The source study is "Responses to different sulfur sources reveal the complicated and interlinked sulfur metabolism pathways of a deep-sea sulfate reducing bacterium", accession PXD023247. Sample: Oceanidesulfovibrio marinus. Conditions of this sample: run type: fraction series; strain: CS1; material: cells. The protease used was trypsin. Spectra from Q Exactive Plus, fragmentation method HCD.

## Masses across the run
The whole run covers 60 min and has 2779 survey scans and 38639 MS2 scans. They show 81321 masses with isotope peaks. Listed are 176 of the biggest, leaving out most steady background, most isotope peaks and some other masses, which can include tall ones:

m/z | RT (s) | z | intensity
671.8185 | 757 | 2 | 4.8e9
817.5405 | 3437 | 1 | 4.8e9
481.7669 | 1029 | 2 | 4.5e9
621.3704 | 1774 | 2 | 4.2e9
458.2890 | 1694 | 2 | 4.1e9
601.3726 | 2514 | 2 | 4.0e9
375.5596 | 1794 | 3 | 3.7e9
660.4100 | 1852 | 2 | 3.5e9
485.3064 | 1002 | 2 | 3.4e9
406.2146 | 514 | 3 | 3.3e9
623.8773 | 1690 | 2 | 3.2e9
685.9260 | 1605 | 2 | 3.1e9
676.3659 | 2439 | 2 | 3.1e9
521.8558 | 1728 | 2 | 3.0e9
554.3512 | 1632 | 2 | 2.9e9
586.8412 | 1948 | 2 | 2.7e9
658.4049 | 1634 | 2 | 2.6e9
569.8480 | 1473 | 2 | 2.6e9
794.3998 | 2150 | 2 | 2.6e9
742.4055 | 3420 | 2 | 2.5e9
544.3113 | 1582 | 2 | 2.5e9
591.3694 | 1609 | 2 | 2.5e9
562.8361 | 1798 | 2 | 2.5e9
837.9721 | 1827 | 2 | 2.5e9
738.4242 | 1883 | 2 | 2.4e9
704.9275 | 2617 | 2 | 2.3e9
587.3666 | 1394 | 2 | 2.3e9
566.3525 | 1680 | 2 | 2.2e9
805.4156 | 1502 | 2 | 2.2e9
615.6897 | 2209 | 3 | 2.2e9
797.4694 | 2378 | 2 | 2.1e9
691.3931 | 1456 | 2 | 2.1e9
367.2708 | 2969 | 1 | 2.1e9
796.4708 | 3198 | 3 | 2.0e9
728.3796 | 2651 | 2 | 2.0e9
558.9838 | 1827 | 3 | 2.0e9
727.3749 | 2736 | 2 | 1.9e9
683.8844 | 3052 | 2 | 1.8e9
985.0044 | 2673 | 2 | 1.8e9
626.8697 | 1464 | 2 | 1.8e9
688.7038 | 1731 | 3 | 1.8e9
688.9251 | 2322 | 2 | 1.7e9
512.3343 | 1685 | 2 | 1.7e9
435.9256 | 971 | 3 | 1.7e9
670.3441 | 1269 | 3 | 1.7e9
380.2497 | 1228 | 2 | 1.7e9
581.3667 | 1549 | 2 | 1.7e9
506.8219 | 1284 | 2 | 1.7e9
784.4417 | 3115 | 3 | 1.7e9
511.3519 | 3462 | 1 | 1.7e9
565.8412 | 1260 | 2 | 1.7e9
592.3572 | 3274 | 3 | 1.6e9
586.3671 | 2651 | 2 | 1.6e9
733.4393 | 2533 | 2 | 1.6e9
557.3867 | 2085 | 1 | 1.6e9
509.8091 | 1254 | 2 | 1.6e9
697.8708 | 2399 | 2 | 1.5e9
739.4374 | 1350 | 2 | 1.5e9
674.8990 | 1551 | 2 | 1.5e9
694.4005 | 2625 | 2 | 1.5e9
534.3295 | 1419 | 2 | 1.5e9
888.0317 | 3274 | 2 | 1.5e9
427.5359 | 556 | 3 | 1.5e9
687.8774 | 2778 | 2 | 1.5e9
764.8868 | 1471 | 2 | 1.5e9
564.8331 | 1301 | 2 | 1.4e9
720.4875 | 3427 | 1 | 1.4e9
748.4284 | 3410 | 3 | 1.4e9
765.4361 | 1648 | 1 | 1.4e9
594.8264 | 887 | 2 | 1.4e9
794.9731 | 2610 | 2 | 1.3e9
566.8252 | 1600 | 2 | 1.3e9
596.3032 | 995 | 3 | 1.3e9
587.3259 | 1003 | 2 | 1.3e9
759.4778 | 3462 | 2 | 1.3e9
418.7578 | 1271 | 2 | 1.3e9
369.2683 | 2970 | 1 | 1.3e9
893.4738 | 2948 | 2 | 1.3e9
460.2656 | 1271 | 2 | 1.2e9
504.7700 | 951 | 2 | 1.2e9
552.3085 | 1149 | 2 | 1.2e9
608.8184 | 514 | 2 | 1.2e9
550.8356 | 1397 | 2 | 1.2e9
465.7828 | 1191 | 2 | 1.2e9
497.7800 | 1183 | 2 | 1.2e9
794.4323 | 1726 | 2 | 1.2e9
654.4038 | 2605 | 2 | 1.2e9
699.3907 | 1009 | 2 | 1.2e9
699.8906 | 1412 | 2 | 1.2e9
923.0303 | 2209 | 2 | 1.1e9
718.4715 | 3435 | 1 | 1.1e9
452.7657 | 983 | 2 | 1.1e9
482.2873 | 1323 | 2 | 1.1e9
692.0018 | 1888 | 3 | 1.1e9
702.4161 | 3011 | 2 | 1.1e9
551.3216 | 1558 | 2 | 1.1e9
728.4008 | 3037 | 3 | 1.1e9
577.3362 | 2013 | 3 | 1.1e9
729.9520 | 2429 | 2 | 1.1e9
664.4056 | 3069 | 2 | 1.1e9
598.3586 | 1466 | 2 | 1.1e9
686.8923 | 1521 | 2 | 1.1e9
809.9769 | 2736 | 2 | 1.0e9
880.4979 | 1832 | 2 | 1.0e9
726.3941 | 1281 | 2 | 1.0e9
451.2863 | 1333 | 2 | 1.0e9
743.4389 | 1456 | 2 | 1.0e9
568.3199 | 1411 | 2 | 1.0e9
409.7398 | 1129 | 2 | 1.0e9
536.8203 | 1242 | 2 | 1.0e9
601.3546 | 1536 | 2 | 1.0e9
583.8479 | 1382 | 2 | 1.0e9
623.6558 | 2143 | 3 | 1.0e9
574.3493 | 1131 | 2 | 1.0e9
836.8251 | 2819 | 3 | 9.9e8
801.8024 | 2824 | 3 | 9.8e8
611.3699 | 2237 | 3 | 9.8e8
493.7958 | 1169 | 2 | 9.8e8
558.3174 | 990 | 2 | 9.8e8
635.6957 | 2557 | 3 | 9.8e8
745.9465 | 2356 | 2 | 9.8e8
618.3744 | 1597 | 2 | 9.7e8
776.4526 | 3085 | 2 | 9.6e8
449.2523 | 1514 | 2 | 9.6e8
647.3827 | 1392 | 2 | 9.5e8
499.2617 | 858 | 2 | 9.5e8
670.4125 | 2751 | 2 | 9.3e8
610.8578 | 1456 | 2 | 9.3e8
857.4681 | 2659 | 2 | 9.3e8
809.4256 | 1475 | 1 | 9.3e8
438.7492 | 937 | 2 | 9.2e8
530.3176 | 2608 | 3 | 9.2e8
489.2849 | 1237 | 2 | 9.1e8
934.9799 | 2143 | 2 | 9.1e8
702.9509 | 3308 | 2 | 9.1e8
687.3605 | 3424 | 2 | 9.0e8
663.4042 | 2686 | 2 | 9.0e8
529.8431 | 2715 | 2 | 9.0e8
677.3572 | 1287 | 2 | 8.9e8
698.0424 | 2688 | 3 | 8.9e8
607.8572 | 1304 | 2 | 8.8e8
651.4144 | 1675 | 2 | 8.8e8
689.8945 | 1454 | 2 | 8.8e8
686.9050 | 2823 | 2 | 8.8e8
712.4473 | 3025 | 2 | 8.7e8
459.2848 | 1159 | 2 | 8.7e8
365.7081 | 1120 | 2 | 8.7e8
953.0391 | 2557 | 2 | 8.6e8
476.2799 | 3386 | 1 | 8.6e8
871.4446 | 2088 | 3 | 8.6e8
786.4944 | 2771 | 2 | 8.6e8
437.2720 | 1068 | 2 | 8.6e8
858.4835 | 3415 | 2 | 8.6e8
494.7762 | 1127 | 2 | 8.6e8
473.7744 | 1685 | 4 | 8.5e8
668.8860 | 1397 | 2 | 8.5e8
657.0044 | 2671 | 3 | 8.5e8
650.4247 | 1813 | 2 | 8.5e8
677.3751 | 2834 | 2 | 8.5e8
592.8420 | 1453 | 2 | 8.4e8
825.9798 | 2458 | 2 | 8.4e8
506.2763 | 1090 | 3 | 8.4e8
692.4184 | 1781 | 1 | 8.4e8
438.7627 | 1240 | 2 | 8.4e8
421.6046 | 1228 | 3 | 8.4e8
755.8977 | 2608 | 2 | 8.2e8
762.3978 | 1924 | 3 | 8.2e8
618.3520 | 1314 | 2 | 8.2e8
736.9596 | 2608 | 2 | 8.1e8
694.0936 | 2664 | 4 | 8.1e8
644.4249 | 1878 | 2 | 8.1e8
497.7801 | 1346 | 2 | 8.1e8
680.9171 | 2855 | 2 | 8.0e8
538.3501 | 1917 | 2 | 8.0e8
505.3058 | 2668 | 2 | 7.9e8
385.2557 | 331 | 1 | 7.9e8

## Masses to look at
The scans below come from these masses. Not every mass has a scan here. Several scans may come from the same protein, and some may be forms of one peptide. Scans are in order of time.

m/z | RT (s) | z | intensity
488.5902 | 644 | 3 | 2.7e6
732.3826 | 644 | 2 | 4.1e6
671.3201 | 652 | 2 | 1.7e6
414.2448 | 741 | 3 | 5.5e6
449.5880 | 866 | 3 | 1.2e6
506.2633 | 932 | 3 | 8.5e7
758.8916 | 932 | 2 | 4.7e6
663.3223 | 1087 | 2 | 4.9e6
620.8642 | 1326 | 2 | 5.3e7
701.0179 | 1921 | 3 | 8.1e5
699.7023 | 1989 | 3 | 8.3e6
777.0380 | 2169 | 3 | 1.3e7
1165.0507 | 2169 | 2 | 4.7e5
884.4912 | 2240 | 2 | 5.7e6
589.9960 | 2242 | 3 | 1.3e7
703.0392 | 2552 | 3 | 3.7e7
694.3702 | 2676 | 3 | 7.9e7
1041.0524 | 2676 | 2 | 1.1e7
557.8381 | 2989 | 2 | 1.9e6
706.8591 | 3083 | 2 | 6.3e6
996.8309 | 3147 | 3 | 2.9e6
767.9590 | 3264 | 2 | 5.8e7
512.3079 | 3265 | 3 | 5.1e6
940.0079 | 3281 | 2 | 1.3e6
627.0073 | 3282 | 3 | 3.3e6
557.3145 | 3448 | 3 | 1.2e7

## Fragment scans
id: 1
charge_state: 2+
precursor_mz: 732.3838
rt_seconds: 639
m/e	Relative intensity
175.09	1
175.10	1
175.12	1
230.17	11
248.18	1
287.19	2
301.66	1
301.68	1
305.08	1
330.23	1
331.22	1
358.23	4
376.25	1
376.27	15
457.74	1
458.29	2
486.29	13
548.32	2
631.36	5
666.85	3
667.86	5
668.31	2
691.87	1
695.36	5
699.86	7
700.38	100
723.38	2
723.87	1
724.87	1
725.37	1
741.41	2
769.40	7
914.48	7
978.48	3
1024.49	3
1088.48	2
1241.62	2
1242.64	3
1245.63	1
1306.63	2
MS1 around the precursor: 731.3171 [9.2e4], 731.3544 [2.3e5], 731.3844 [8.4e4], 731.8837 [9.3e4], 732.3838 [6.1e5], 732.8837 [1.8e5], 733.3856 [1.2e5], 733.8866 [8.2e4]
Candidate sequences: {"(+229.16)-GAQPADM(+15.99)GDK(+229.16)": "confident"}
Source protein: L,D-transpeptidase catalytic domain (E8L03_10390, A0ABX6NGZ4)
Fragment annotation: 700.38 precursor-CH4SO(2+), 376.27 y1, 486.29 b3, 230.17 cleaved tag, 769.40 b6, 914.48 y7-CH4SO, 695.36 y4, 631.36 y4-CH4SO, 358.23 b2, 1024.49 b9-CH4SO, 978.48 y7, 287.19 b1, 723.38 precursor-H2O(2+), 458.29 a3, 1088.48 b9, 548.32 y3, 741.41 a6, 330.23 a2, 723.87 precursor-NH3(2+)

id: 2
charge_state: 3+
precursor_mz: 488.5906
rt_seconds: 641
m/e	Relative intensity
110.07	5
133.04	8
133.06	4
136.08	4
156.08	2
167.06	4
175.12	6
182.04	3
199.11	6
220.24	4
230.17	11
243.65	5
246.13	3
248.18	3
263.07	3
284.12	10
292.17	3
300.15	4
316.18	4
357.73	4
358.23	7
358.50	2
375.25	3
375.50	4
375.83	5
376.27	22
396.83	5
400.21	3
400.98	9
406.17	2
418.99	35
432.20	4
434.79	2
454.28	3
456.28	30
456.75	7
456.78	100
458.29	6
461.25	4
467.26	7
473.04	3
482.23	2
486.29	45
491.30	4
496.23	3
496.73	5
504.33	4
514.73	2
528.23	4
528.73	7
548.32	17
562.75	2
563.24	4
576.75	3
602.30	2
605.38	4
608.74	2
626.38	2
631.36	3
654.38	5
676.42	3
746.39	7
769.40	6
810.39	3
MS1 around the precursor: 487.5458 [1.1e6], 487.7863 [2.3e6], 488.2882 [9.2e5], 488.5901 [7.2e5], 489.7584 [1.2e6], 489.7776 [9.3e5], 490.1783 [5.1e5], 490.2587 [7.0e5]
Same neutral mass as scan 1, in a different charge state and at about the same time. The peaks in common include that scan's b2, b3, b6, y1 and y3.
Candidate sequences: {"(+229.16)-GAQPADM(+15.99)GDK(+229.16)": "confident"}
Source protein: L,D-transpeptidase catalytic domain (E8L03_10390, A0ABX6NGZ4)
Fragment annotation: 486.29 b3, 376.27 y1, 548.32 y3, 230.17 cleaved tag, 284.12 internal PAD, 358.23 b2, 746.39 y5-CH4SO, 467.26 precursor-CH4SO(3+), 769.40 b6, 458.29 a3, 654.38 b5, 491.30 y2, 810.39 y5, 631.36 y4-CH4SO, 626.38 a5

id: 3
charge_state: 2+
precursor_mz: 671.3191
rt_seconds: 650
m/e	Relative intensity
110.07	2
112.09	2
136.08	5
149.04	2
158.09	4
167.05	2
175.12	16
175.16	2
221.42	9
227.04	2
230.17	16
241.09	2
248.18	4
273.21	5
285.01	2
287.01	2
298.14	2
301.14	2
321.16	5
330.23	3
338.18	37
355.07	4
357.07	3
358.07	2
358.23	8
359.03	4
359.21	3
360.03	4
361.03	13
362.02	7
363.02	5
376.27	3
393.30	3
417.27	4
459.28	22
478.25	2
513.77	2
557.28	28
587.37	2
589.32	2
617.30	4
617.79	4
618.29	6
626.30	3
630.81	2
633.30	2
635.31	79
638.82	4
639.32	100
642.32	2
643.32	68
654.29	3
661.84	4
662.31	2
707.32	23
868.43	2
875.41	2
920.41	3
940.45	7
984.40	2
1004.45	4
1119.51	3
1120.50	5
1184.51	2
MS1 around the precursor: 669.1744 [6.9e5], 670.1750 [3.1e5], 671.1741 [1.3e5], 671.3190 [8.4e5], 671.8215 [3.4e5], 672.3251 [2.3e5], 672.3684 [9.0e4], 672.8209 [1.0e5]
Candidate sequences: {"(+229.16)-QSM(+15.99)DPAEYR": "confident"}
Source protein: L,D-transpeptidase catalytic domain (E8L03_10390, A0ABX6NGZ4)
Fragment annotation: 639.32 precursor-CH4SO(2+), 635.31 y5, 643.32 b4-CH4SO, 338.18 y2, 707.32 b4, 230.17 cleaved tag, 175.12 y1, 358.23 b1, 940.45 b7-CH4SO, 136.08 imm Y, 321.16 y2-NH3, 1004.45 b7, 158.09 y1-NH3, 617.30 y5-H2O, 417.27 a2, 920.41 y8-CH4SO, 330.23 a1, 662.31 precursor-H2O(2+), 298.14 internal PAE, 984.40 y8, 112.09 imm R-NH3, 875.41 b6

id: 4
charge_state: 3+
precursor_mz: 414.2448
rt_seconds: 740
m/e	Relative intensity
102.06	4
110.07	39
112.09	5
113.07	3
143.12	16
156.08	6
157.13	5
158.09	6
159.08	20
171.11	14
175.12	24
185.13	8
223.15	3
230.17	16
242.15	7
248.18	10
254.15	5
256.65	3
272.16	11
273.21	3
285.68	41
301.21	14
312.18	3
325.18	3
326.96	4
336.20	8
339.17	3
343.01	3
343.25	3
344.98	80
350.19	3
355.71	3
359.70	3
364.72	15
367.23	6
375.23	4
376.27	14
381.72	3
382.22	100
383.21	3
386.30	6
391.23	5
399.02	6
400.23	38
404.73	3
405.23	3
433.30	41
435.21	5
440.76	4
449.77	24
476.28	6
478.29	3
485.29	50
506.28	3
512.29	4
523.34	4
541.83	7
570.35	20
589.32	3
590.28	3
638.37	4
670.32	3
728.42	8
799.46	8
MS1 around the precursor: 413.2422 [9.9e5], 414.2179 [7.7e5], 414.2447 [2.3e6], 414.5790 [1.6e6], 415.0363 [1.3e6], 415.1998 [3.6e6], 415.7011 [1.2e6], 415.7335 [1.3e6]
Candidate sequences: {"(+229.16)-IAADAGQPIR": "tentative"}
Source protein: MBL fold metallo-hydrolase (DQK91_10080, A0A6P1ZJW2), if the peptide is right
Fragment annotation: 175.12 y1, 230.17 cleaved tag, 728.42 b6, 386.30 a2, 158.09 y1-NH3, 112.09 imm R-NH3, 343.25 b1

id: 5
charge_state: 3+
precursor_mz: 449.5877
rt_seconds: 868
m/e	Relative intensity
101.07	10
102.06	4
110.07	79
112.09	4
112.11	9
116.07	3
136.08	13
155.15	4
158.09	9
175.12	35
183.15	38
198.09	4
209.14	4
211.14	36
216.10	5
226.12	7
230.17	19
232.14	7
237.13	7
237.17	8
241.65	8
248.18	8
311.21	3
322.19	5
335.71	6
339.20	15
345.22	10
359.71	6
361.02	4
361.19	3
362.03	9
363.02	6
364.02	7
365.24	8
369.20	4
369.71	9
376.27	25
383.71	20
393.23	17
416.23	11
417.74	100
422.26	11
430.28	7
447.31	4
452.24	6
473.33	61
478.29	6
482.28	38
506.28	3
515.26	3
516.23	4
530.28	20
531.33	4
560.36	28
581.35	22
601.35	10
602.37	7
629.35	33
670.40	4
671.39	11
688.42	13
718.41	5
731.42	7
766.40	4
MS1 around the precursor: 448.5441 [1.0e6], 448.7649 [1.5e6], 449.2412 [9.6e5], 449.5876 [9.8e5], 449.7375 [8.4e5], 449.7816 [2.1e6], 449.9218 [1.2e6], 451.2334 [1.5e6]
Candidate sequences: {"(+229.16)-ADNVHVHLGR": "confident"}
Source protein: L,D-transpeptidase catalytic domain (E8L03_10390, A0ABX6NGZ4)
Fragment annotation: 110.07 imm H, 482.28 y4, 175.12 y1, 629.35 b4, 581.35 y5, 530.28 b3, 383.71 b5(2+), 230.17 cleaved tag, 416.23 b2, 601.35 a4, 345.22 y3, 158.09 y1-NH3, 241.65 y4(2+), 232.14 y2, 359.71 y6(2+), 718.41 y6, 766.40 b5, 112.09 imm R-NH3, 515.26 y9-NH3(2+)
Probable co-eluting peptide: (+229.16)-LTSAEVM(+15.99)GHR (3+, m/z 449.24): 369.20 y3, 516.23 y4, 531.33 b3, 602.37 b4, 731.42 b5

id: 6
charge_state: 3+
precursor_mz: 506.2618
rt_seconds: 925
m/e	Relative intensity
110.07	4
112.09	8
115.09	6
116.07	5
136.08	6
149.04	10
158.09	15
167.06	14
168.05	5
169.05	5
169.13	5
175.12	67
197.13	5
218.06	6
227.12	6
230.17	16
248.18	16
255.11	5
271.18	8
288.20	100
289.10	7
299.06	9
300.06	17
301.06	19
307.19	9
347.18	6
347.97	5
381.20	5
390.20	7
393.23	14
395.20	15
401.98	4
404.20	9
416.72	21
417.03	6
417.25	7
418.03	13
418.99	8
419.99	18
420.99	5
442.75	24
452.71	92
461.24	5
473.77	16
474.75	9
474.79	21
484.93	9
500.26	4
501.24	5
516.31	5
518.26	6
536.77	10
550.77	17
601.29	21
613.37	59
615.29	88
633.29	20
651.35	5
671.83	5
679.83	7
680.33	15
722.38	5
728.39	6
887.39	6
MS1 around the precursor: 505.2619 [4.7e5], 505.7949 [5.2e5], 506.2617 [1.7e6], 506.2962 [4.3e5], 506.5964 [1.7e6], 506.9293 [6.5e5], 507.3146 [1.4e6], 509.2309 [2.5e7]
Candidate sequences: {"(+229.16)-C(+57.02)AGDRDPVEIR": "confident"}
Source protein: L,D-transpeptidase catalytic domain (E8L03_10390, A0ABX6NGZ4)
Fragment annotation: 288.20 y2, 452.71 b6(2+), 615.29 b9(2+), 175.12 y1, 613.37 y5, 442.75 y7(2+), 633.29 b4, 550.77 b8(2+), 230.17 cleaved tag, 158.09 y1-NH3, 395.20 b5(2+), 307.19 y5(2+), 112.09 imm R-NH3, 271.18 y2-NH3, 390.20 b1, 417.25 y3, 887.39 b6-NH3, 518.26 b3, 728.39 y6, 461.24 b2, 671.83 b10(2+), 501.24 b7(2+), 516.31 y4, 197.13 internal PV, 169.13 internal PV-CO, 500.26 y8(2+)

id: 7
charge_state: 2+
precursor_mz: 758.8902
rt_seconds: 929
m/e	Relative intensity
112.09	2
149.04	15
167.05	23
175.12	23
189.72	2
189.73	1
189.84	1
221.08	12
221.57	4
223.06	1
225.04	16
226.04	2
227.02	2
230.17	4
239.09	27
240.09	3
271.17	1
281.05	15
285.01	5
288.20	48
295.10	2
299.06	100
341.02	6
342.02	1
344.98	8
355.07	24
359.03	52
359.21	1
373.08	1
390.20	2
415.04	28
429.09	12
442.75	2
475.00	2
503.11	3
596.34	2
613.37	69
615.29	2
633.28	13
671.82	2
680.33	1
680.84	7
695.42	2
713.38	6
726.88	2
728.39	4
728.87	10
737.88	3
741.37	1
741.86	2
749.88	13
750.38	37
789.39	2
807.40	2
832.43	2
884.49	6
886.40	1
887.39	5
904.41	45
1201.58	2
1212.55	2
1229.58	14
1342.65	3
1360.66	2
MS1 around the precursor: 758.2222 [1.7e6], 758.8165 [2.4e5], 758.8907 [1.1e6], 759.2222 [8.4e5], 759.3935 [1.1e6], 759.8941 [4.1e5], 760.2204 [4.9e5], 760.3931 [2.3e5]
Same neutral mass as scan 6, in a different charge state and at about the same time. The peaks in common include scan 6's b1, b4, b9(2+), y1, y2, y5, y6 and y7(2+).
Candidate sequences: {"(+229.16)-C(+57.02)AGDRDPVEIR": "confident"}
Source protein: L,D-transpeptidase catalytic domain (E8L03_10390, A0ABX6NGZ4)
Fragment annotation: 613.37 y5, 288.20 y2, 904.41 b6, 750.38 precursor-NH3(2+), 175.12 y1, 1229.58 b9, 633.28 b4, 749.88 precursor-H2O(2+), 884.49 y7, 887.39 b6-NH3, 230.17 cleaved tag, 728.39 y6, 1342.65 b10, 442.75 y7(2+), 789.39 b5, 615.29 b9(2+), 1201.58 a9, 596.34 y5-NH3, 1212.55 b9-NH3, 112.09 imm R-NH3, 390.20 b1, 886.40 b6-H2O, 271.17 y2-NH3

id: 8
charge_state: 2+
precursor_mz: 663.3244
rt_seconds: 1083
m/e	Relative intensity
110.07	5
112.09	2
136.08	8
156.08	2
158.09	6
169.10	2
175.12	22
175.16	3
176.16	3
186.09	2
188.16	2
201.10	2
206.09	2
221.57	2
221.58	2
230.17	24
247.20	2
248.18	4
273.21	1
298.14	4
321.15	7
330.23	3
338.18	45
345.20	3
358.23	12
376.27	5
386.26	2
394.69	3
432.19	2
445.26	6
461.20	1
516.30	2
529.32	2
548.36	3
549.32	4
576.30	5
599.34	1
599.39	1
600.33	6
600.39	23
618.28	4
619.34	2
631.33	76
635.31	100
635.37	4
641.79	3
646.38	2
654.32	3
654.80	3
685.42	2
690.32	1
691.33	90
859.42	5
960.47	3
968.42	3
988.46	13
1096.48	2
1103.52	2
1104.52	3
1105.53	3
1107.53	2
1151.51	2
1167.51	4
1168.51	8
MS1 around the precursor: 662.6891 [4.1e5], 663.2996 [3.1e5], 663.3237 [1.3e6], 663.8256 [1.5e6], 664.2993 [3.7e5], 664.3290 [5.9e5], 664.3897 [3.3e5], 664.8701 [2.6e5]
Compared with scan 3, the neutral mass is about 15.99 Da lighter. Shared peaks include that scan's b1, y1, y2 and y5. Moved by the same mass: scan 3's b4 to 691.33, b6 to 859.42, b7 to 988.46, y8 to 968.42.
Candidate sequences: {"(+229.16)-QSMDPAEYR": "confident"}
Source protein: L,D-transpeptidase catalytic domain (E8L03_10390, A0ABX6NGZ4)
Fragment annotation: 635.31 y5, 691.33 b4, 338.18 y2, 230.17 cleaved tag, 175.12 y1, 988.46 b7, 358.23 b1, 136.08 imm Y, 321.15 y2-NH3, 158.09 y1-NH3, 445.26 b2, 576.30 b3, 859.42 b6, 298.14 internal PAE, 618.28 y5-NH3, 330.23 a1, 960.47 a7, 654.32 precursor-H2O(2+), 968.42 y8, 654.80 precursor-NH3(2+), 112.09 imm R-NH3, 169.10 internal PA, 432.19 y7-H2O(2+), 461.20 internal PAEY

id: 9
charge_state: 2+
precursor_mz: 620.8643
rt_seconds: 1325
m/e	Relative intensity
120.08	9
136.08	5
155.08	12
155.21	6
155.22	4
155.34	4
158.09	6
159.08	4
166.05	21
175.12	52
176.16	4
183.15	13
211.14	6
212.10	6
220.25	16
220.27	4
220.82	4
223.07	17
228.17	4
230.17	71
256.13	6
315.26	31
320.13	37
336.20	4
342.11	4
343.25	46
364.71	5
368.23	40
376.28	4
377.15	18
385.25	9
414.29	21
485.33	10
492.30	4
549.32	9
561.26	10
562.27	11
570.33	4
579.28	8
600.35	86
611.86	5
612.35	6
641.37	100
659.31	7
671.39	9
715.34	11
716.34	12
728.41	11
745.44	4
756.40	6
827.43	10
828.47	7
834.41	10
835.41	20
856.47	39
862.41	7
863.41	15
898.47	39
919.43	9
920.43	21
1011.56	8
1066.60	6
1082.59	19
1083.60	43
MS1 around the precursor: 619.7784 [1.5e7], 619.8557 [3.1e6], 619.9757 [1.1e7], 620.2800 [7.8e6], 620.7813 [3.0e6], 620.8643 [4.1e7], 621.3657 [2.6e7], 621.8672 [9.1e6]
Candidate sequences: {"(+229.16)-IAADAGQPIR": "confident"}
Source protein: MBL fold metallo-hydrolase (DQK91_10080, A0A6P1ZJW2)
Fragment annotation: 641.37 y6, 600.35 b4, 230.17 cleaved tag, 175.12 y1, 343.25 b1, 368.23 y3-NH3, 856.47 b7, 898.47 y9, 315.26 a1, 414.29 b2, 183.15 internal PI-CO, 728.41 b6, 827.43 y8, 485.33 b3, 671.39 b5, 385.25 y3, 828.47 a7, 1066.60 b9, 211.14 internal PI, 612.35 precursor-NH3(2+), 158.09 y1-NH3, 756.40 y7, 611.86 precursor-H2O(2+), 570.33 y5

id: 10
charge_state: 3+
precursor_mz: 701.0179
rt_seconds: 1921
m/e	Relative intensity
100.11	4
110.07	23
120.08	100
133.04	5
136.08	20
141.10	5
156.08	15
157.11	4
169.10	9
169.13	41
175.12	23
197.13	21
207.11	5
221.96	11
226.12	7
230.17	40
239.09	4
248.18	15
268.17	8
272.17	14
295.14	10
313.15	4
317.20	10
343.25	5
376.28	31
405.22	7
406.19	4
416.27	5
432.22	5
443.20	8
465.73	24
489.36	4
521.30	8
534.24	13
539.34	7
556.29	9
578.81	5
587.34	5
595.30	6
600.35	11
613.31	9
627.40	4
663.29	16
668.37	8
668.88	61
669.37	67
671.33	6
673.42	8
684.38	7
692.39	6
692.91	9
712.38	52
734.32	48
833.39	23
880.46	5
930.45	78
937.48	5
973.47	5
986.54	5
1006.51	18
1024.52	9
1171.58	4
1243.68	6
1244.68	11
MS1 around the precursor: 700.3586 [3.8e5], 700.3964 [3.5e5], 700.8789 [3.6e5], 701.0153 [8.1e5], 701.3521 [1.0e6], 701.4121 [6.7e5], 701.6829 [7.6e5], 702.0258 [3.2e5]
Candidate sequences: {"AYAHLGVPAGSFPVAEQC(+57.02)AR": "confident"}
Source protein: DegT/DnrJ/EryC1/StrS family aminotransferase (E8L03_01805, A0ABX6NAX2)
Fragment annotation: 120.08 imm F, 930.45 y8, 712.38 b7, 734.32 y6, 169.13 internal VP-CO, 465.73 y8(2+), 175.12 y1, 833.39 y7, 110.07 imm H, 197.13 internal VP, 136.08 imm Y, 1006.51 b11-H2O, 663.29 y5, 534.24 y4, 613.31 b6, 1024.52 b11, 556.29 b5, 169.10 internal PA, 443.20 b4, 268.17 internal VPA, 226.12 internal PAG, 405.22 b8(2+), 684.38 a7, 595.30 b6-H2O, 880.46 b9, 207.11 a2, 937.48 b10, 141.10 internal PA-CO, 133.04 imm C(cam), 406.19 y3, 157.11 y1-H2O, 313.15 internal PAGS, 1171.58 b12

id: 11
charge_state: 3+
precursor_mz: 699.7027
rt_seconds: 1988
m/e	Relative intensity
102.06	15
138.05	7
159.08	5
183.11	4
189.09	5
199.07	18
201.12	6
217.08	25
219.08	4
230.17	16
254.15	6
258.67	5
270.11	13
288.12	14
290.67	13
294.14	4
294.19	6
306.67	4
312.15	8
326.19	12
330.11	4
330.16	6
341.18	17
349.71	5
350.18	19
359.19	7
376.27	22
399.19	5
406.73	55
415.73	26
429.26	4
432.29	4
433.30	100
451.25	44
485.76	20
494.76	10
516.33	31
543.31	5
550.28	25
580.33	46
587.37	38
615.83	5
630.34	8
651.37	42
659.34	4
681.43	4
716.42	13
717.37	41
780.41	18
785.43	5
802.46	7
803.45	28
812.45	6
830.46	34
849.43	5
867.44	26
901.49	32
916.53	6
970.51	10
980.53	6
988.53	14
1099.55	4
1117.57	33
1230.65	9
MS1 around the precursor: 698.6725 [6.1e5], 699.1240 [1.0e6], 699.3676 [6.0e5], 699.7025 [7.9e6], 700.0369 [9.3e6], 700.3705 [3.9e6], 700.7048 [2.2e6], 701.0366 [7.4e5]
Candidate sequences: {"(+229.16)-AQNSSIASELSEAM(+15.99)GK(+229.16)": "confident"}
Source protein: DegT/DnrJ/EryC1/StrS family aminotransferase (E8L03_01805, A0ABX6NAX2)
Fragment annotation: 433.30 y2, 580.33 y3, 651.37 y4, 717.37 b5, 587.37 y4-CH4SO, 830.46 b6, 1117.57 b9, 901.49 b7, 516.33 y3-CH4SO, 803.45 y6-CH4SO, 867.44 y6, 217.08 internal SE, 376.27 y1, 780.41 y5, 199.07 internal SE-H2O, 230.17 cleaved tag, 102.06 imm E, 288.12 internal ASE, 988.53 b8, 270.11 internal ASE-H2O, 716.42 y5-CH4SO, 290.67 y3(2+), 326.19 y4(2+), 970.51 b8-H2O, 1230.65 b10, 312.15 internal SEL-H2O, 630.34 b4, 359.19 internal SSIA, 802.46 a6, 294.19 y4-CH4SO(2+), 330.16 internal SEL, 201.12 internal SI, 916.53 y7-CH4SO, 812.45 b6-H2O, 980.53 y7, 258.67 y3-CH4SO(2+), 543.31 b3, 189.09 internal SE-CO, 159.08 internal AS, 849.43 y6-H2O, 429.26 b2, 219.08 internal AM(+15.99), 183.11 internal SI-H2O, 1099.55 b9-H2O

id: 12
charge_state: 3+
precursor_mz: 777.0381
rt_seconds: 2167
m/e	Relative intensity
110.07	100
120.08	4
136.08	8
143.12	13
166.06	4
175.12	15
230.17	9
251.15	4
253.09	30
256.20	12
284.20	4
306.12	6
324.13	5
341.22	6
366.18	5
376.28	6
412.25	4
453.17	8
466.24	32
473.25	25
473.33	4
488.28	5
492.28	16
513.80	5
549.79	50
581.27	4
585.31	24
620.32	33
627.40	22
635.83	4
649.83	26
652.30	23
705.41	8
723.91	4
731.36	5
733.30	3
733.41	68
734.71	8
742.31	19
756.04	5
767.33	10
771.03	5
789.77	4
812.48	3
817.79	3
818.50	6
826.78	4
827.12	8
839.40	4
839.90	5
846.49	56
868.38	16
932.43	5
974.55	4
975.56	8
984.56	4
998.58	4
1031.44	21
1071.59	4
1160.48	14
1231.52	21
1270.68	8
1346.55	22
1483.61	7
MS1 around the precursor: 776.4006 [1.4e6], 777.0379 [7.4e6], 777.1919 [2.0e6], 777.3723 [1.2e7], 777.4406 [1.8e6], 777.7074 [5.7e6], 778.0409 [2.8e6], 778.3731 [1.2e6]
Candidate sequences: {"(+229.16)-GADFLIHDAEYTDADYQR": "confident"}
Source protein: MBL fold metallo-hydrolase (DQK91_10080, A0A6P1ZJW2)
Fragment annotation: 110.07 imm H, 733.41 b5, 846.49 b6, 549.79 b8(2+), 620.32 b4, 466.24 y3, 253.09 internal HD, 649.83 b10(2+), 473.25 b3, 585.31 b9(2+), 652.30 y5, 1346.55 y11, 1231.52 y10, 1031.44 y8, 742.31 y12(2+), 868.38 y7, 492.28 b7(2+), 175.12 y1, 1160.48 y9, 767.33 y6, 230.17 cleaved tag, 705.41 a5, 136.08 imm Y, 453.17 internal HDAE, 1483.61 y12, 324.13 internal HDA, 771.03 precursor-H2O(3+), 366.18 internal IHD, 731.36 b11(2+), 932.43 b15(2+), 839.90 b13(2+) M+1, 251.15 internal IH, 839.40 b13(2+), 581.27 y4, 120.08 imm F, 733.30 y12-H2O(2+)

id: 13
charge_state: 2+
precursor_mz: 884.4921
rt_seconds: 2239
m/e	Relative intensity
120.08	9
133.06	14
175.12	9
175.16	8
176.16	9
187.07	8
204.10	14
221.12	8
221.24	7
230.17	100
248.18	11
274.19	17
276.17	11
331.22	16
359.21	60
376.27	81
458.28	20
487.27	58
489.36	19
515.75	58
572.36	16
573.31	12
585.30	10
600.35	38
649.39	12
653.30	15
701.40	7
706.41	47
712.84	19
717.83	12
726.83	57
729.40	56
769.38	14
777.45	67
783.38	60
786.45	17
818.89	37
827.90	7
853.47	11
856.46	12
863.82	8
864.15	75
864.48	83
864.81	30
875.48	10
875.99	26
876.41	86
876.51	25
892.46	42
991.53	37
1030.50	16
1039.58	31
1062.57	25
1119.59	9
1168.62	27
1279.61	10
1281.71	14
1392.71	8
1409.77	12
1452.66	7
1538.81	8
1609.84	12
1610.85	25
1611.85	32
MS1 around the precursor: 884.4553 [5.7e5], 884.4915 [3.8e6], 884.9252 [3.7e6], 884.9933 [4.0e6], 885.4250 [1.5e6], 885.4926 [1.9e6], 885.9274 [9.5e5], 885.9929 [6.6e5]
Candidate sequences: {"(+229.16)-EQIEYVAGC(+57.02)IK(+229.16)": "confident"}
Source protein: DegT/DnrJ/EryC1/StrS family aminotransferase (E8L03_01805, A0ABX6NAX2)
Fragment annotation: 230.17 cleaved tag, 376.27 y1, 777.45 y5, 359.21 b1, 487.27 b2, 729.40 b4, 706.41 y4, 892.46 b5, 600.35 b3, 991.53 b6, 1039.58 y7, 1168.62 y8, 1062.57 b7, 876.51 y6, 489.36 y2, 572.36 a3, 331.22 a1, 1281.71 y9, 1409.77 y10, 649.39 y3, 875.48 precursor-H2O(2+), 1279.61 b9, 1119.59 b8, 1392.71 b10, 701.40 a4

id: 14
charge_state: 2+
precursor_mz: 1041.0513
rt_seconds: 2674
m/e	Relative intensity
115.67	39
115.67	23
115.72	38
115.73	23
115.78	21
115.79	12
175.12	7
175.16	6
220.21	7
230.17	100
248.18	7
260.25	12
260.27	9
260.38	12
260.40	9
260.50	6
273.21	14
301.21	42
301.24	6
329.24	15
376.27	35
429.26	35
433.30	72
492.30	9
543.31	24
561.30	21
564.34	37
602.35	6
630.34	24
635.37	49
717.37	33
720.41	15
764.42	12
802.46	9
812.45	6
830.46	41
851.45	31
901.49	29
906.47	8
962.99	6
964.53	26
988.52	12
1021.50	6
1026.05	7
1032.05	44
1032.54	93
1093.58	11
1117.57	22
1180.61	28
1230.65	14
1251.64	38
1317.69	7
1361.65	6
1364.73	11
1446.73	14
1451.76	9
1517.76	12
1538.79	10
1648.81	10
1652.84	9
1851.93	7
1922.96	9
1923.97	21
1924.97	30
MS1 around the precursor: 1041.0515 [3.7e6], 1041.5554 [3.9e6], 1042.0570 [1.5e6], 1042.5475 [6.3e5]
Against scan 11, the neutral mass is about 16.00 Da lighter. Shared peaks include that scan's b5, b6, b7, b8, b9, b10, y1 and y2. Shifted by that mass: that scan's y3 to 564.34, y4 to 635.37, y5 to 764.42, y6 to 851.45, y7 to 964.53.
Candidate sequences: {"(+229.16)-AQNSSIASELSEAMGK(+229.16)": "confident"}
Source protein: DegT/DnrJ/EryC1/StrS family aminotransferase (E8L03_01805, A0ABX6NAX2)
Fragment annotation: 230.17 cleaved tag, 1032.54 precursor-NH3(2+), 433.30 y2, 635.37 y4, 1032.05 precursor-H2O(2+), 301.21 b1, 830.46 b6, 1251.64 y10, 564.34 y3, 376.27 y1, 429.26 b2, 717.37 b5, 851.45 y6, 901.49 b7, 1180.61 y9, 964.53 y7, 543.31 b3, 630.34 b4, 1117.57 b9, 1230.65 b10, 1446.73 b12, 273.21 a1, 764.42 y5, 1517.76 b13, 988.52 b8, 1093.58 y8, 1364.73 y11, 1648.81 b14, 1538.79 y13, 1652.84 y14, 1451.76 y12, 802.46 a6, 1317.69 b11, 602.35 a4, 812.45 b6-H2O
Probable co-eluting peptide: (+229.16)-VYIDGEDVTALDGESLR (2+, m/z 1041.04): 175.12 y1, 492.30 b2, 561.30 y5, 720.41 b4, 906.47 b6, 1021.50 b7, 1361.65 y13

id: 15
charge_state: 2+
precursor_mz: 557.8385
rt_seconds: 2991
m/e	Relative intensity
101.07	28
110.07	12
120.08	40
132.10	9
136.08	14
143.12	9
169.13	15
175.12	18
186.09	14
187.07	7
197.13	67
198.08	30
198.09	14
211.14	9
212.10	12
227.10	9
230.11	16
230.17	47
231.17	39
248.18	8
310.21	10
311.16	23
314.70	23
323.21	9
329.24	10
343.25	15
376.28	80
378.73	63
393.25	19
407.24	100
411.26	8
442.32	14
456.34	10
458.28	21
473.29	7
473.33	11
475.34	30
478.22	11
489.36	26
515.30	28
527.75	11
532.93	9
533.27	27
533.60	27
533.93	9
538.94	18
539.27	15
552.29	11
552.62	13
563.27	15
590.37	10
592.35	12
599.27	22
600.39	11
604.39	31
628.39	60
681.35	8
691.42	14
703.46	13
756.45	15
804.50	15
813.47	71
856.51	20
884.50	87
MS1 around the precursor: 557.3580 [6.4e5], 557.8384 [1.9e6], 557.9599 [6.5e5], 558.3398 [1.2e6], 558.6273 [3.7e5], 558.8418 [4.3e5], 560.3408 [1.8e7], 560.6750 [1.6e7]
Candidate sequences: {"(+229.16)-LDGLQGAVL": "confident"}
Source protein: DegT/DnrJ/EryC1/StrS family aminotransferase (E8L03_01805, A0ABX6NAX2)
Fragment annotation: 884.50 b7, 813.47 b6, 628.39 b4, 230.17 cleaved tag, 231.17 y2, 101.07 imm Q, 515.30 b3, 458.28 b2, 856.51 a7, 756.45 b5, 343.25 b1, 600.39 a4, 132.10 y1

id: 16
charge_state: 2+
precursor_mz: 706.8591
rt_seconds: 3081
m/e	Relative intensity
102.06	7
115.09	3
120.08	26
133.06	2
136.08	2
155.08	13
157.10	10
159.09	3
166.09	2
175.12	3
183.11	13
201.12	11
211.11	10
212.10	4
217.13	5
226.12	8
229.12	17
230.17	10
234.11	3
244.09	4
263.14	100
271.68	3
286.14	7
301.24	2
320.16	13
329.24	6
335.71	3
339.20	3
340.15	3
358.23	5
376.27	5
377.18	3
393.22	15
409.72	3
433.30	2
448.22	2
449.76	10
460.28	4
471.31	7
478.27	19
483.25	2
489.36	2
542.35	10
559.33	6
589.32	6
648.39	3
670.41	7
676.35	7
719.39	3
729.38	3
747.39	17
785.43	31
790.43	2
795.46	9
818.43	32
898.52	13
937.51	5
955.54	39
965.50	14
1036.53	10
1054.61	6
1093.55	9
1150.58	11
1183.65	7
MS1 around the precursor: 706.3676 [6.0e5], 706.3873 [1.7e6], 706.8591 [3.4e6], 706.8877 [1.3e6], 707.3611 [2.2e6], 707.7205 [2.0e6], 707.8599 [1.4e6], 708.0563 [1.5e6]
Candidate sequences: {"(+229.16)-VMESAAFAGGPF": "confident"}
Source protein: DegT/DnrJ/EryC1/StrS family aminotransferase (E8L03_01805, A0ABX6NAX2)
Fragment annotation: 263.14 y2, 818.43 b6, 120.08 imm F, 747.39 b5, 965.50 b7, 155.08 internal GP, 320.16 y3, 1150.58 b10, 1036.53 b8, 230.17 cleaved tag, 1093.55 b9, 102.06 imm E, 676.35 b4, 329.24 b1, 589.32 b3, 937.51 a7, 212.10 internal GGP, 460.28 b2, 377.18 y4, 719.39 a5, 729.38 b5-H2O, 448.22 y5, 166.09 y1, 301.24 a1, 790.43 a6

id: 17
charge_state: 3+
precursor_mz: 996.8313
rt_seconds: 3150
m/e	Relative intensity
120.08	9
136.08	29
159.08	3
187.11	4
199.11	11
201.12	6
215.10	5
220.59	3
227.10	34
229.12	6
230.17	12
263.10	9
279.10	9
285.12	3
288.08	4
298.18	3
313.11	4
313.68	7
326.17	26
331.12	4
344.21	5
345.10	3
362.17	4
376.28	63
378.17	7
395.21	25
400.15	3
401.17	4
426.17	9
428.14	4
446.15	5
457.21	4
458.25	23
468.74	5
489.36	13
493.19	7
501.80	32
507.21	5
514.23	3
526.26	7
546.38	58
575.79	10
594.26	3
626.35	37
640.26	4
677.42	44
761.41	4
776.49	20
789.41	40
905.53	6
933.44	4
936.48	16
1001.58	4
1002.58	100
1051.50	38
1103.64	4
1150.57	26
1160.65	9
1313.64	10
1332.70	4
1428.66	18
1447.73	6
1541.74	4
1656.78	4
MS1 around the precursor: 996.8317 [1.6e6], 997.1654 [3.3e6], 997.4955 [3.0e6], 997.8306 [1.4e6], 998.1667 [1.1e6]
Candidate sequences: {"(+229.16)-NNPAYFDVYDIDGDGTPEVMGIK(+229.16)": "confident"}
Source protein: L,D-transpeptidase catalytic domain (E8L03_10390, A0ABX6NGZ4)
Fragment annotation: 1002.58 y7, 376.28 y1, 546.38 y3, 677.42 y4, 789.41 b5, 1051.50 b7, 626.35 b4, 227.10 internal PE, 501.80 y7(2+), 136.08 imm Y, 1150.57 b8, 326.17 internal PEV, 458.25 b2, 776.49 y5, 1428.66 b10, 936.48 b6, 489.36 y2, 230.17 cleaved tag, 199.11 internal TP, 1313.64 b9, 426.17 internal YFD, 263.10 internal FD, 120.08 imm F, 1160.65 y9, 279.10 internal YD, 378.17 internal DVY, 493.19 internal DVYD, 229.12 internal DI, 905.53 y6, 1447.73 y12, 201.12 internal DI-CO, 344.21 b1, 507.21 internal YDID, 215.10 internal DV, 1656.78 b12, 288.08 internal DGD, 1332.70 y11, 187.11 internal DV-CO, 1541.74 b11, 362.17 internal FDV, 457.21 internal PEVM, 761.41 a5, 401.17 internal DIDG, 1103.64 y8, 331.12 internal GDGT, 159.08 internal GT, 514.23 internal PEVMG, 345.10 internal DGDG, 594.26 internal PAYFD

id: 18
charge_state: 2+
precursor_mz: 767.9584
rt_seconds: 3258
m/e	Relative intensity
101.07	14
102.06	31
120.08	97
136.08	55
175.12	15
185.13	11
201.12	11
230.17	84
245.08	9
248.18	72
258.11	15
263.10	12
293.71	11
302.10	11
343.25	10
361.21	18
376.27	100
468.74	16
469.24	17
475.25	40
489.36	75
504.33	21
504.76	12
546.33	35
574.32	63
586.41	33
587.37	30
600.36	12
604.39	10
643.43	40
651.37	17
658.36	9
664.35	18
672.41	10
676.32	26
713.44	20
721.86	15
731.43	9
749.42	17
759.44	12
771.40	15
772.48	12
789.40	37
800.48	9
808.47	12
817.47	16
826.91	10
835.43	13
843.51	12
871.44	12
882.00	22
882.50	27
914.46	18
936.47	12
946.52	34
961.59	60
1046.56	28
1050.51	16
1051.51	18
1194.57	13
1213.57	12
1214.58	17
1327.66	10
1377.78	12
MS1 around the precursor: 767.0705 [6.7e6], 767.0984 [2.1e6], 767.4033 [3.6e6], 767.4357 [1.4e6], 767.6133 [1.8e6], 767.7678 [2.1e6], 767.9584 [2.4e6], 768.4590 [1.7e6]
Candidate sequences: {"(+229.16)-MNVPFLDIK(+229.16)": "confident"}
Source protein: DegT/DnrJ/EryC1/StrS family aminotransferase (E8L03_01805, A0ABX6NAX2)
Fragment annotation: 376.27 y1, 120.08 imm F, 230.17 cleaved tag, 489.36 y2, 574.32 b3, 961.59 y6, 475.25 b2, 546.33 a3, 1046.56 b7, 361.21 b1, 759.44 precursor-NH3(2+), 604.39 y3
Probable co-eluting peptide: (+229.16)-DMAELFAADLQNVM(+15.99)QK(+229.16) (3+, m/z 766.74): 504.33 y2, 651.37 y3, 676.32 b4, 789.40 b5, 936.47 b6

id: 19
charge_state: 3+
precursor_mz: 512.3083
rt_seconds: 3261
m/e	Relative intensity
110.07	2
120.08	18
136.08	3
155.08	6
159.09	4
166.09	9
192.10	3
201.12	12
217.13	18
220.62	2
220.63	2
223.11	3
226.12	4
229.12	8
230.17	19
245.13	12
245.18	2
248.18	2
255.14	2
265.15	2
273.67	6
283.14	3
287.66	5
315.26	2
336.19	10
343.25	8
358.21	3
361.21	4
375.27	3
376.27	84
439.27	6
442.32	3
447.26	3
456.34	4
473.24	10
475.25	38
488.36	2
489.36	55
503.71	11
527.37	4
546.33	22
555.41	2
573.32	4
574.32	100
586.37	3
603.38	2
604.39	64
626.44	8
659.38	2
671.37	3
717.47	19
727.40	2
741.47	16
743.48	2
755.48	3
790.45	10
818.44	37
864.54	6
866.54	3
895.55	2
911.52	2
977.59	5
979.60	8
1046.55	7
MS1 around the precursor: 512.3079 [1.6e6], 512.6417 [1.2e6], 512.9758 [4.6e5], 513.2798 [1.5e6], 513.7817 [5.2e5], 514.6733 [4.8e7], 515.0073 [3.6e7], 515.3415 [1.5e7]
The same neutral mass as scan 18, in a different charge state and at about the same time. Recurring here: that scan's b1, b2, b3, b7, y1, y2 and y3.
Candidate sequences: {"(+229.16)-MNVPFLDIK(+229.16)": "confident"}
Source protein: DegT/DnrJ/EryC1/StrS family aminotransferase (E8L03_01805, A0ABX6NAX2)
Fragment annotation: 574.32 b3, 376.27 y1, 604.39 y3, 489.36 y2, 475.25 b2, 818.44 b5, 546.33 a3, 717.47 y4, 230.17 cleaved tag, 120.08 imm F, 217.13 internal PF-CO, 201.12 internal LD-CO, 245.13 internal PF, 790.45 a5, 473.24 internal PFLD, 229.12 internal LD, 1046.55 b7, 864.54 y5, 361.21 b1, 358.21 internal PFL, 586.37 y3-H2O, 671.37 b4, 447.26 a2, 245.18 y2(2+)

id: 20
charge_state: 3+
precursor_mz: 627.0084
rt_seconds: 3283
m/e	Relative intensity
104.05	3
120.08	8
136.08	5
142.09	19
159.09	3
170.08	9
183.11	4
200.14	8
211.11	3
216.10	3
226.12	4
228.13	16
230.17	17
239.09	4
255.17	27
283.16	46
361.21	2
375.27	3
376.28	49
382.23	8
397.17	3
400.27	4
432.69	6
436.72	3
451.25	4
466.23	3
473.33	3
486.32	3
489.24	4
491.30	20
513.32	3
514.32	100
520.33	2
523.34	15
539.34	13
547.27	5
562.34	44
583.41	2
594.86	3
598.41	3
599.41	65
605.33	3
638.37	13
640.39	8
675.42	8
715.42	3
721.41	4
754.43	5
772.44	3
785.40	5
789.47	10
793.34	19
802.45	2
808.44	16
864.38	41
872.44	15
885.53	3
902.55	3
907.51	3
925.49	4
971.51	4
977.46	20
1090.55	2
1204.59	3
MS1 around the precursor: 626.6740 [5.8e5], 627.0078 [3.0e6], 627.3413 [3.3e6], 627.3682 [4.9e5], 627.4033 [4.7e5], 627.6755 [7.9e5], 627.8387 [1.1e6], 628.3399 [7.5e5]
Candidate sequences: {"(+229.16)-MADMDAILNIADK(+229.16)": "confident"}
Source protein: DegT/DnrJ/EryC1/StrS family aminotransferase (E8L03_01805, A0ABX6NAX2)
Fragment annotation: 376.28 y1, 562.34 y3, 864.38 b6, 491.30 y2, 977.46 b7, 793.34 b5, 230.17 cleaved tag, 789.47 y5, 675.42 y4, 547.27 b3, 772.44 y5-NH3, 1204.59 b9, 885.53 y6-NH3, 902.55 y6, 104.05 imm M, 1090.55 b8, 361.21 b1

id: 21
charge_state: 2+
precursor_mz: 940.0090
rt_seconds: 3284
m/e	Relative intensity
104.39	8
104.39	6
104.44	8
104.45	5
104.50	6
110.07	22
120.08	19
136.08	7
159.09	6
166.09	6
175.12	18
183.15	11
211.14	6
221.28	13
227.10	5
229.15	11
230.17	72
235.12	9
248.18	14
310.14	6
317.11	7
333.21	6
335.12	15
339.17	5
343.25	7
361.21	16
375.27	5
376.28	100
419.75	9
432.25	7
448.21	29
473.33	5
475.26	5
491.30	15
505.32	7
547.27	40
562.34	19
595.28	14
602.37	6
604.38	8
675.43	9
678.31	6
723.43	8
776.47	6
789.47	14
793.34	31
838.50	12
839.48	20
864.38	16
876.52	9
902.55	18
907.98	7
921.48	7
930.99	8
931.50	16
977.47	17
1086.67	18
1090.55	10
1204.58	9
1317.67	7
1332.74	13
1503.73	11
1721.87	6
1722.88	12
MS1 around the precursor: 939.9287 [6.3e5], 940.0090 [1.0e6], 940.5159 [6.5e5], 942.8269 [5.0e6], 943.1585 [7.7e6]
The same neutral mass as scan 20, in a different charge state and at about the same time. Shared peaks include scan 20's b8, b9, y1, y2, y3, y4, y5 and y6.
Candidate sequences: {"(+229.16)-MADMDAILNIADK(+229.16)": "confident"}
Source protein: DegT/DnrJ/EryC1/StrS family aminotransferase (E8L03_01805, A0ABX6NAX2)
Fragment annotation: 376.28 y1, 230.17 cleaved tag, 547.27 b3, 793.34 b5, 562.34 y3, 1086.67 y8, 902.55 y6, 977.47 b7, 864.38 b6, 361.21 b1, 931.50 precursor-NH3(2+), 491.30 y2, 789.47 y5, 1332.74 y10, 1503.73 b12, 1090.55 b8, 1204.58 b9, 675.43 y4, 930.99 precursor-H2O(2+), 432.25 b2, 1317.67 b10, 333.21 a1, 678.31 b4

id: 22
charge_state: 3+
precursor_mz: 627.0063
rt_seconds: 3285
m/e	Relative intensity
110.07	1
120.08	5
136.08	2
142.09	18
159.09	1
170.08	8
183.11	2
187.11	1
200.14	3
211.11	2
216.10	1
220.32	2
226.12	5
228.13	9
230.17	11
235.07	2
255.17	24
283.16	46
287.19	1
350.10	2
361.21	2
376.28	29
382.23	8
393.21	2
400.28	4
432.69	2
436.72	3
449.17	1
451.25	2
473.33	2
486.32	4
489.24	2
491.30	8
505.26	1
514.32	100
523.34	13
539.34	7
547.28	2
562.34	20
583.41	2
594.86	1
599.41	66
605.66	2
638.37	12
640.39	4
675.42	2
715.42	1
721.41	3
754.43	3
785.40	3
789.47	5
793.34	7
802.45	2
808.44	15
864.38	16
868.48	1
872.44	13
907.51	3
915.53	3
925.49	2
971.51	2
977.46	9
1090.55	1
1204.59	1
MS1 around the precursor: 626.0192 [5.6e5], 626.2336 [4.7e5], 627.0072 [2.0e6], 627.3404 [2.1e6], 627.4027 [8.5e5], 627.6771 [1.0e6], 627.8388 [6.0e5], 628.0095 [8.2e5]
Same precursor as scan 20 and at about the same time. Shared peaks include that scan's b7, b8, b9, y1, y2, y3, y4 and y5.
Candidate sequences: {"(+229.16)-MADMDAILNIADK(+229.16)": "confident"}
Source protein: DegT/DnrJ/EryC1/StrS family aminotransferase (E8L03_01805, A0ABX6NAX2)
Fragment annotation: 376.28 y1, 562.34 y3, 864.38 b6, 230.17 cleaved tag, 977.46 b7, 491.30 y2, 793.34 b5, 789.47 y5, 547.28 b3, 675.42 y4, 361.21 b1, 1204.59 b9, 1090.55 b8

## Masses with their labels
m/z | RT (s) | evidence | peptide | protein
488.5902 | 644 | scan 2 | (+229.16)-GAQPADM(+15.99)GDK(+229.16) | L,D-transpeptidase catalytic domain (A0ABX6NGZ4)
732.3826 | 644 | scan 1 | (+229.16)-GAQPADM(+15.99)GDK(+229.16) | L,D-transpeptidase catalytic domain (A0ABX6NGZ4)
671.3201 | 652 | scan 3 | (+229.16)-QSM(+15.99)DPAEYR | L,D-transpeptidase catalytic domain (A0ABX6NGZ4)
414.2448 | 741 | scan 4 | (+229.16)-IAADAGQPIR (only a guess) | MBL fold metallo-hydrolase (A0A6P1ZJW2), if the peptide is right
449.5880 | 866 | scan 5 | (+229.16)-ADNVHVHLGR | L,D-transpeptidase catalytic domain (A0ABX6NGZ4)
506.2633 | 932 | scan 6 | (+229.16)-C(+57.02)AGDRDPVEIR | L,D-transpeptidase catalytic domain (A0ABX6NGZ4)
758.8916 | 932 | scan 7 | (+229.16)-C(+57.02)AGDRDPVEIR | L,D-transpeptidase catalytic domain (A0ABX6NGZ4)
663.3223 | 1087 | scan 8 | (+229.16)-QSMDPAEYR | L,D-transpeptidase catalytic domain (A0ABX6NGZ4)
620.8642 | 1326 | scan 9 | (+229.16)-IAADAGQPIR | MBL fold metallo-hydrolase (A0A6P1ZJW2)
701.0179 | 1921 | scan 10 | AYAHLGVPAGSFPVAEQC(+57.02)AR | DegT/DnrJ/EryC1/StrS family aminotransferase (A0ABX6NAX2)
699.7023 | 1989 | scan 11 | (+229.16)-AQNSSIASELSEAM(+15.99)GK(+229.16) | DegT/DnrJ/EryC1/StrS family aminotransferase (A0ABX6NAX2)
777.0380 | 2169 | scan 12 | (+229.16)-GADFLIHDAEYTDADYQR | MBL fold metallo-hydrolase (A0A6P1ZJW2)
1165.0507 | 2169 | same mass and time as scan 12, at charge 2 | (+229.16)-GADFLIHDAEYTDADYQR | MBL fold metallo-hydrolase (A0A6P1ZJW2)
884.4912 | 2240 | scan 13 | (+229.16)-EQIEYVAGC(+57.02)IK(+229.16) | DegT/DnrJ/EryC1/StrS family aminotransferase (A0ABX6NAX2)
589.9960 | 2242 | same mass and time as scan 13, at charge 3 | (+229.16)-EQIEYVAGC(+57.02)IK(+229.16) | DegT/DnrJ/EryC1/StrS family aminotransferase (A0ABX6NAX2)
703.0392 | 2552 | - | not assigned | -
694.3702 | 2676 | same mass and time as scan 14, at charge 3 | (+229.16)-AQNSSIASELSEAMGK(+229.16) | DegT/DnrJ/EryC1/StrS family aminotransferase (A0ABX6NAX2)
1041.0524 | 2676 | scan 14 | (+229.16)-AQNSSIASELSEAMGK(+229.16) | DegT/DnrJ/EryC1/StrS family aminotransferase (A0ABX6NAX2)
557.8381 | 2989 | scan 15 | (+229.16)-LDGLQGAVL | DegT/DnrJ/EryC1/StrS family aminotransferase (A0ABX6NAX2)
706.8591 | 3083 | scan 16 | (+229.16)-VMESAAFAGGPF | DegT/DnrJ/EryC1/StrS family aminotransferase (A0ABX6NAX2)
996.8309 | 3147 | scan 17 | (+229.16)-NNPAYFDVYDIDGDGTPEVMGIK(+229.16) | L,D-transpeptidase catalytic domain (A0ABX6NGZ4)
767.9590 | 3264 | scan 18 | (+229.16)-MNVPFLDIK(+229.16) | DegT/DnrJ/EryC1/StrS family aminotransferase (A0ABX6NAX2)
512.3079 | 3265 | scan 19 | (+229.16)-MNVPFLDIK(+229.16) | DegT/DnrJ/EryC1/StrS family aminotransferase (A0ABX6NAX2)
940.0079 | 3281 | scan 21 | (+229.16)-MADMDAILNIADK(+229.16) | DegT/DnrJ/EryC1/StrS family aminotransferase (A0ABX6NAX2)
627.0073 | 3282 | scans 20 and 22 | (+229.16)-MADMDAILNIADK(+229.16) | DegT/DnrJ/EryC1/StrS family aminotransferase (A0ABX6NAX2)
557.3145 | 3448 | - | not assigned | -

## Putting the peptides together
- Scans 1, 2, 3, 5, 6, 7, 8 and 17: 5 peptides of L,D-transpeptidase catalytic domain (E8L03_10390, A0ABX6NGZ4). These scans cover residues 87-96, 162-170, 205-214, 426-448 and 455-465 of its 567 residues.
- Scans 9 and 12: 2 peptides of MBL fold metallo-hydrolase (DQK91_10080, A0A6P1ZJW2). These scans cover residues 195-212 and 260-269 of its 281 residues. Scan 4 may belong here too.
- Scans 10, 11, 13, 14, 15, 16, 18, 19, 20, 21 and 22: 7 peptides of DegT/DnrJ/EryC1/StrS family aminotransferase (E8L03_01805, A0ABX6NAX2). These scans cover residues 1-37, 137-149, 231-239, 320-339 and 353-363 of its 367 residues.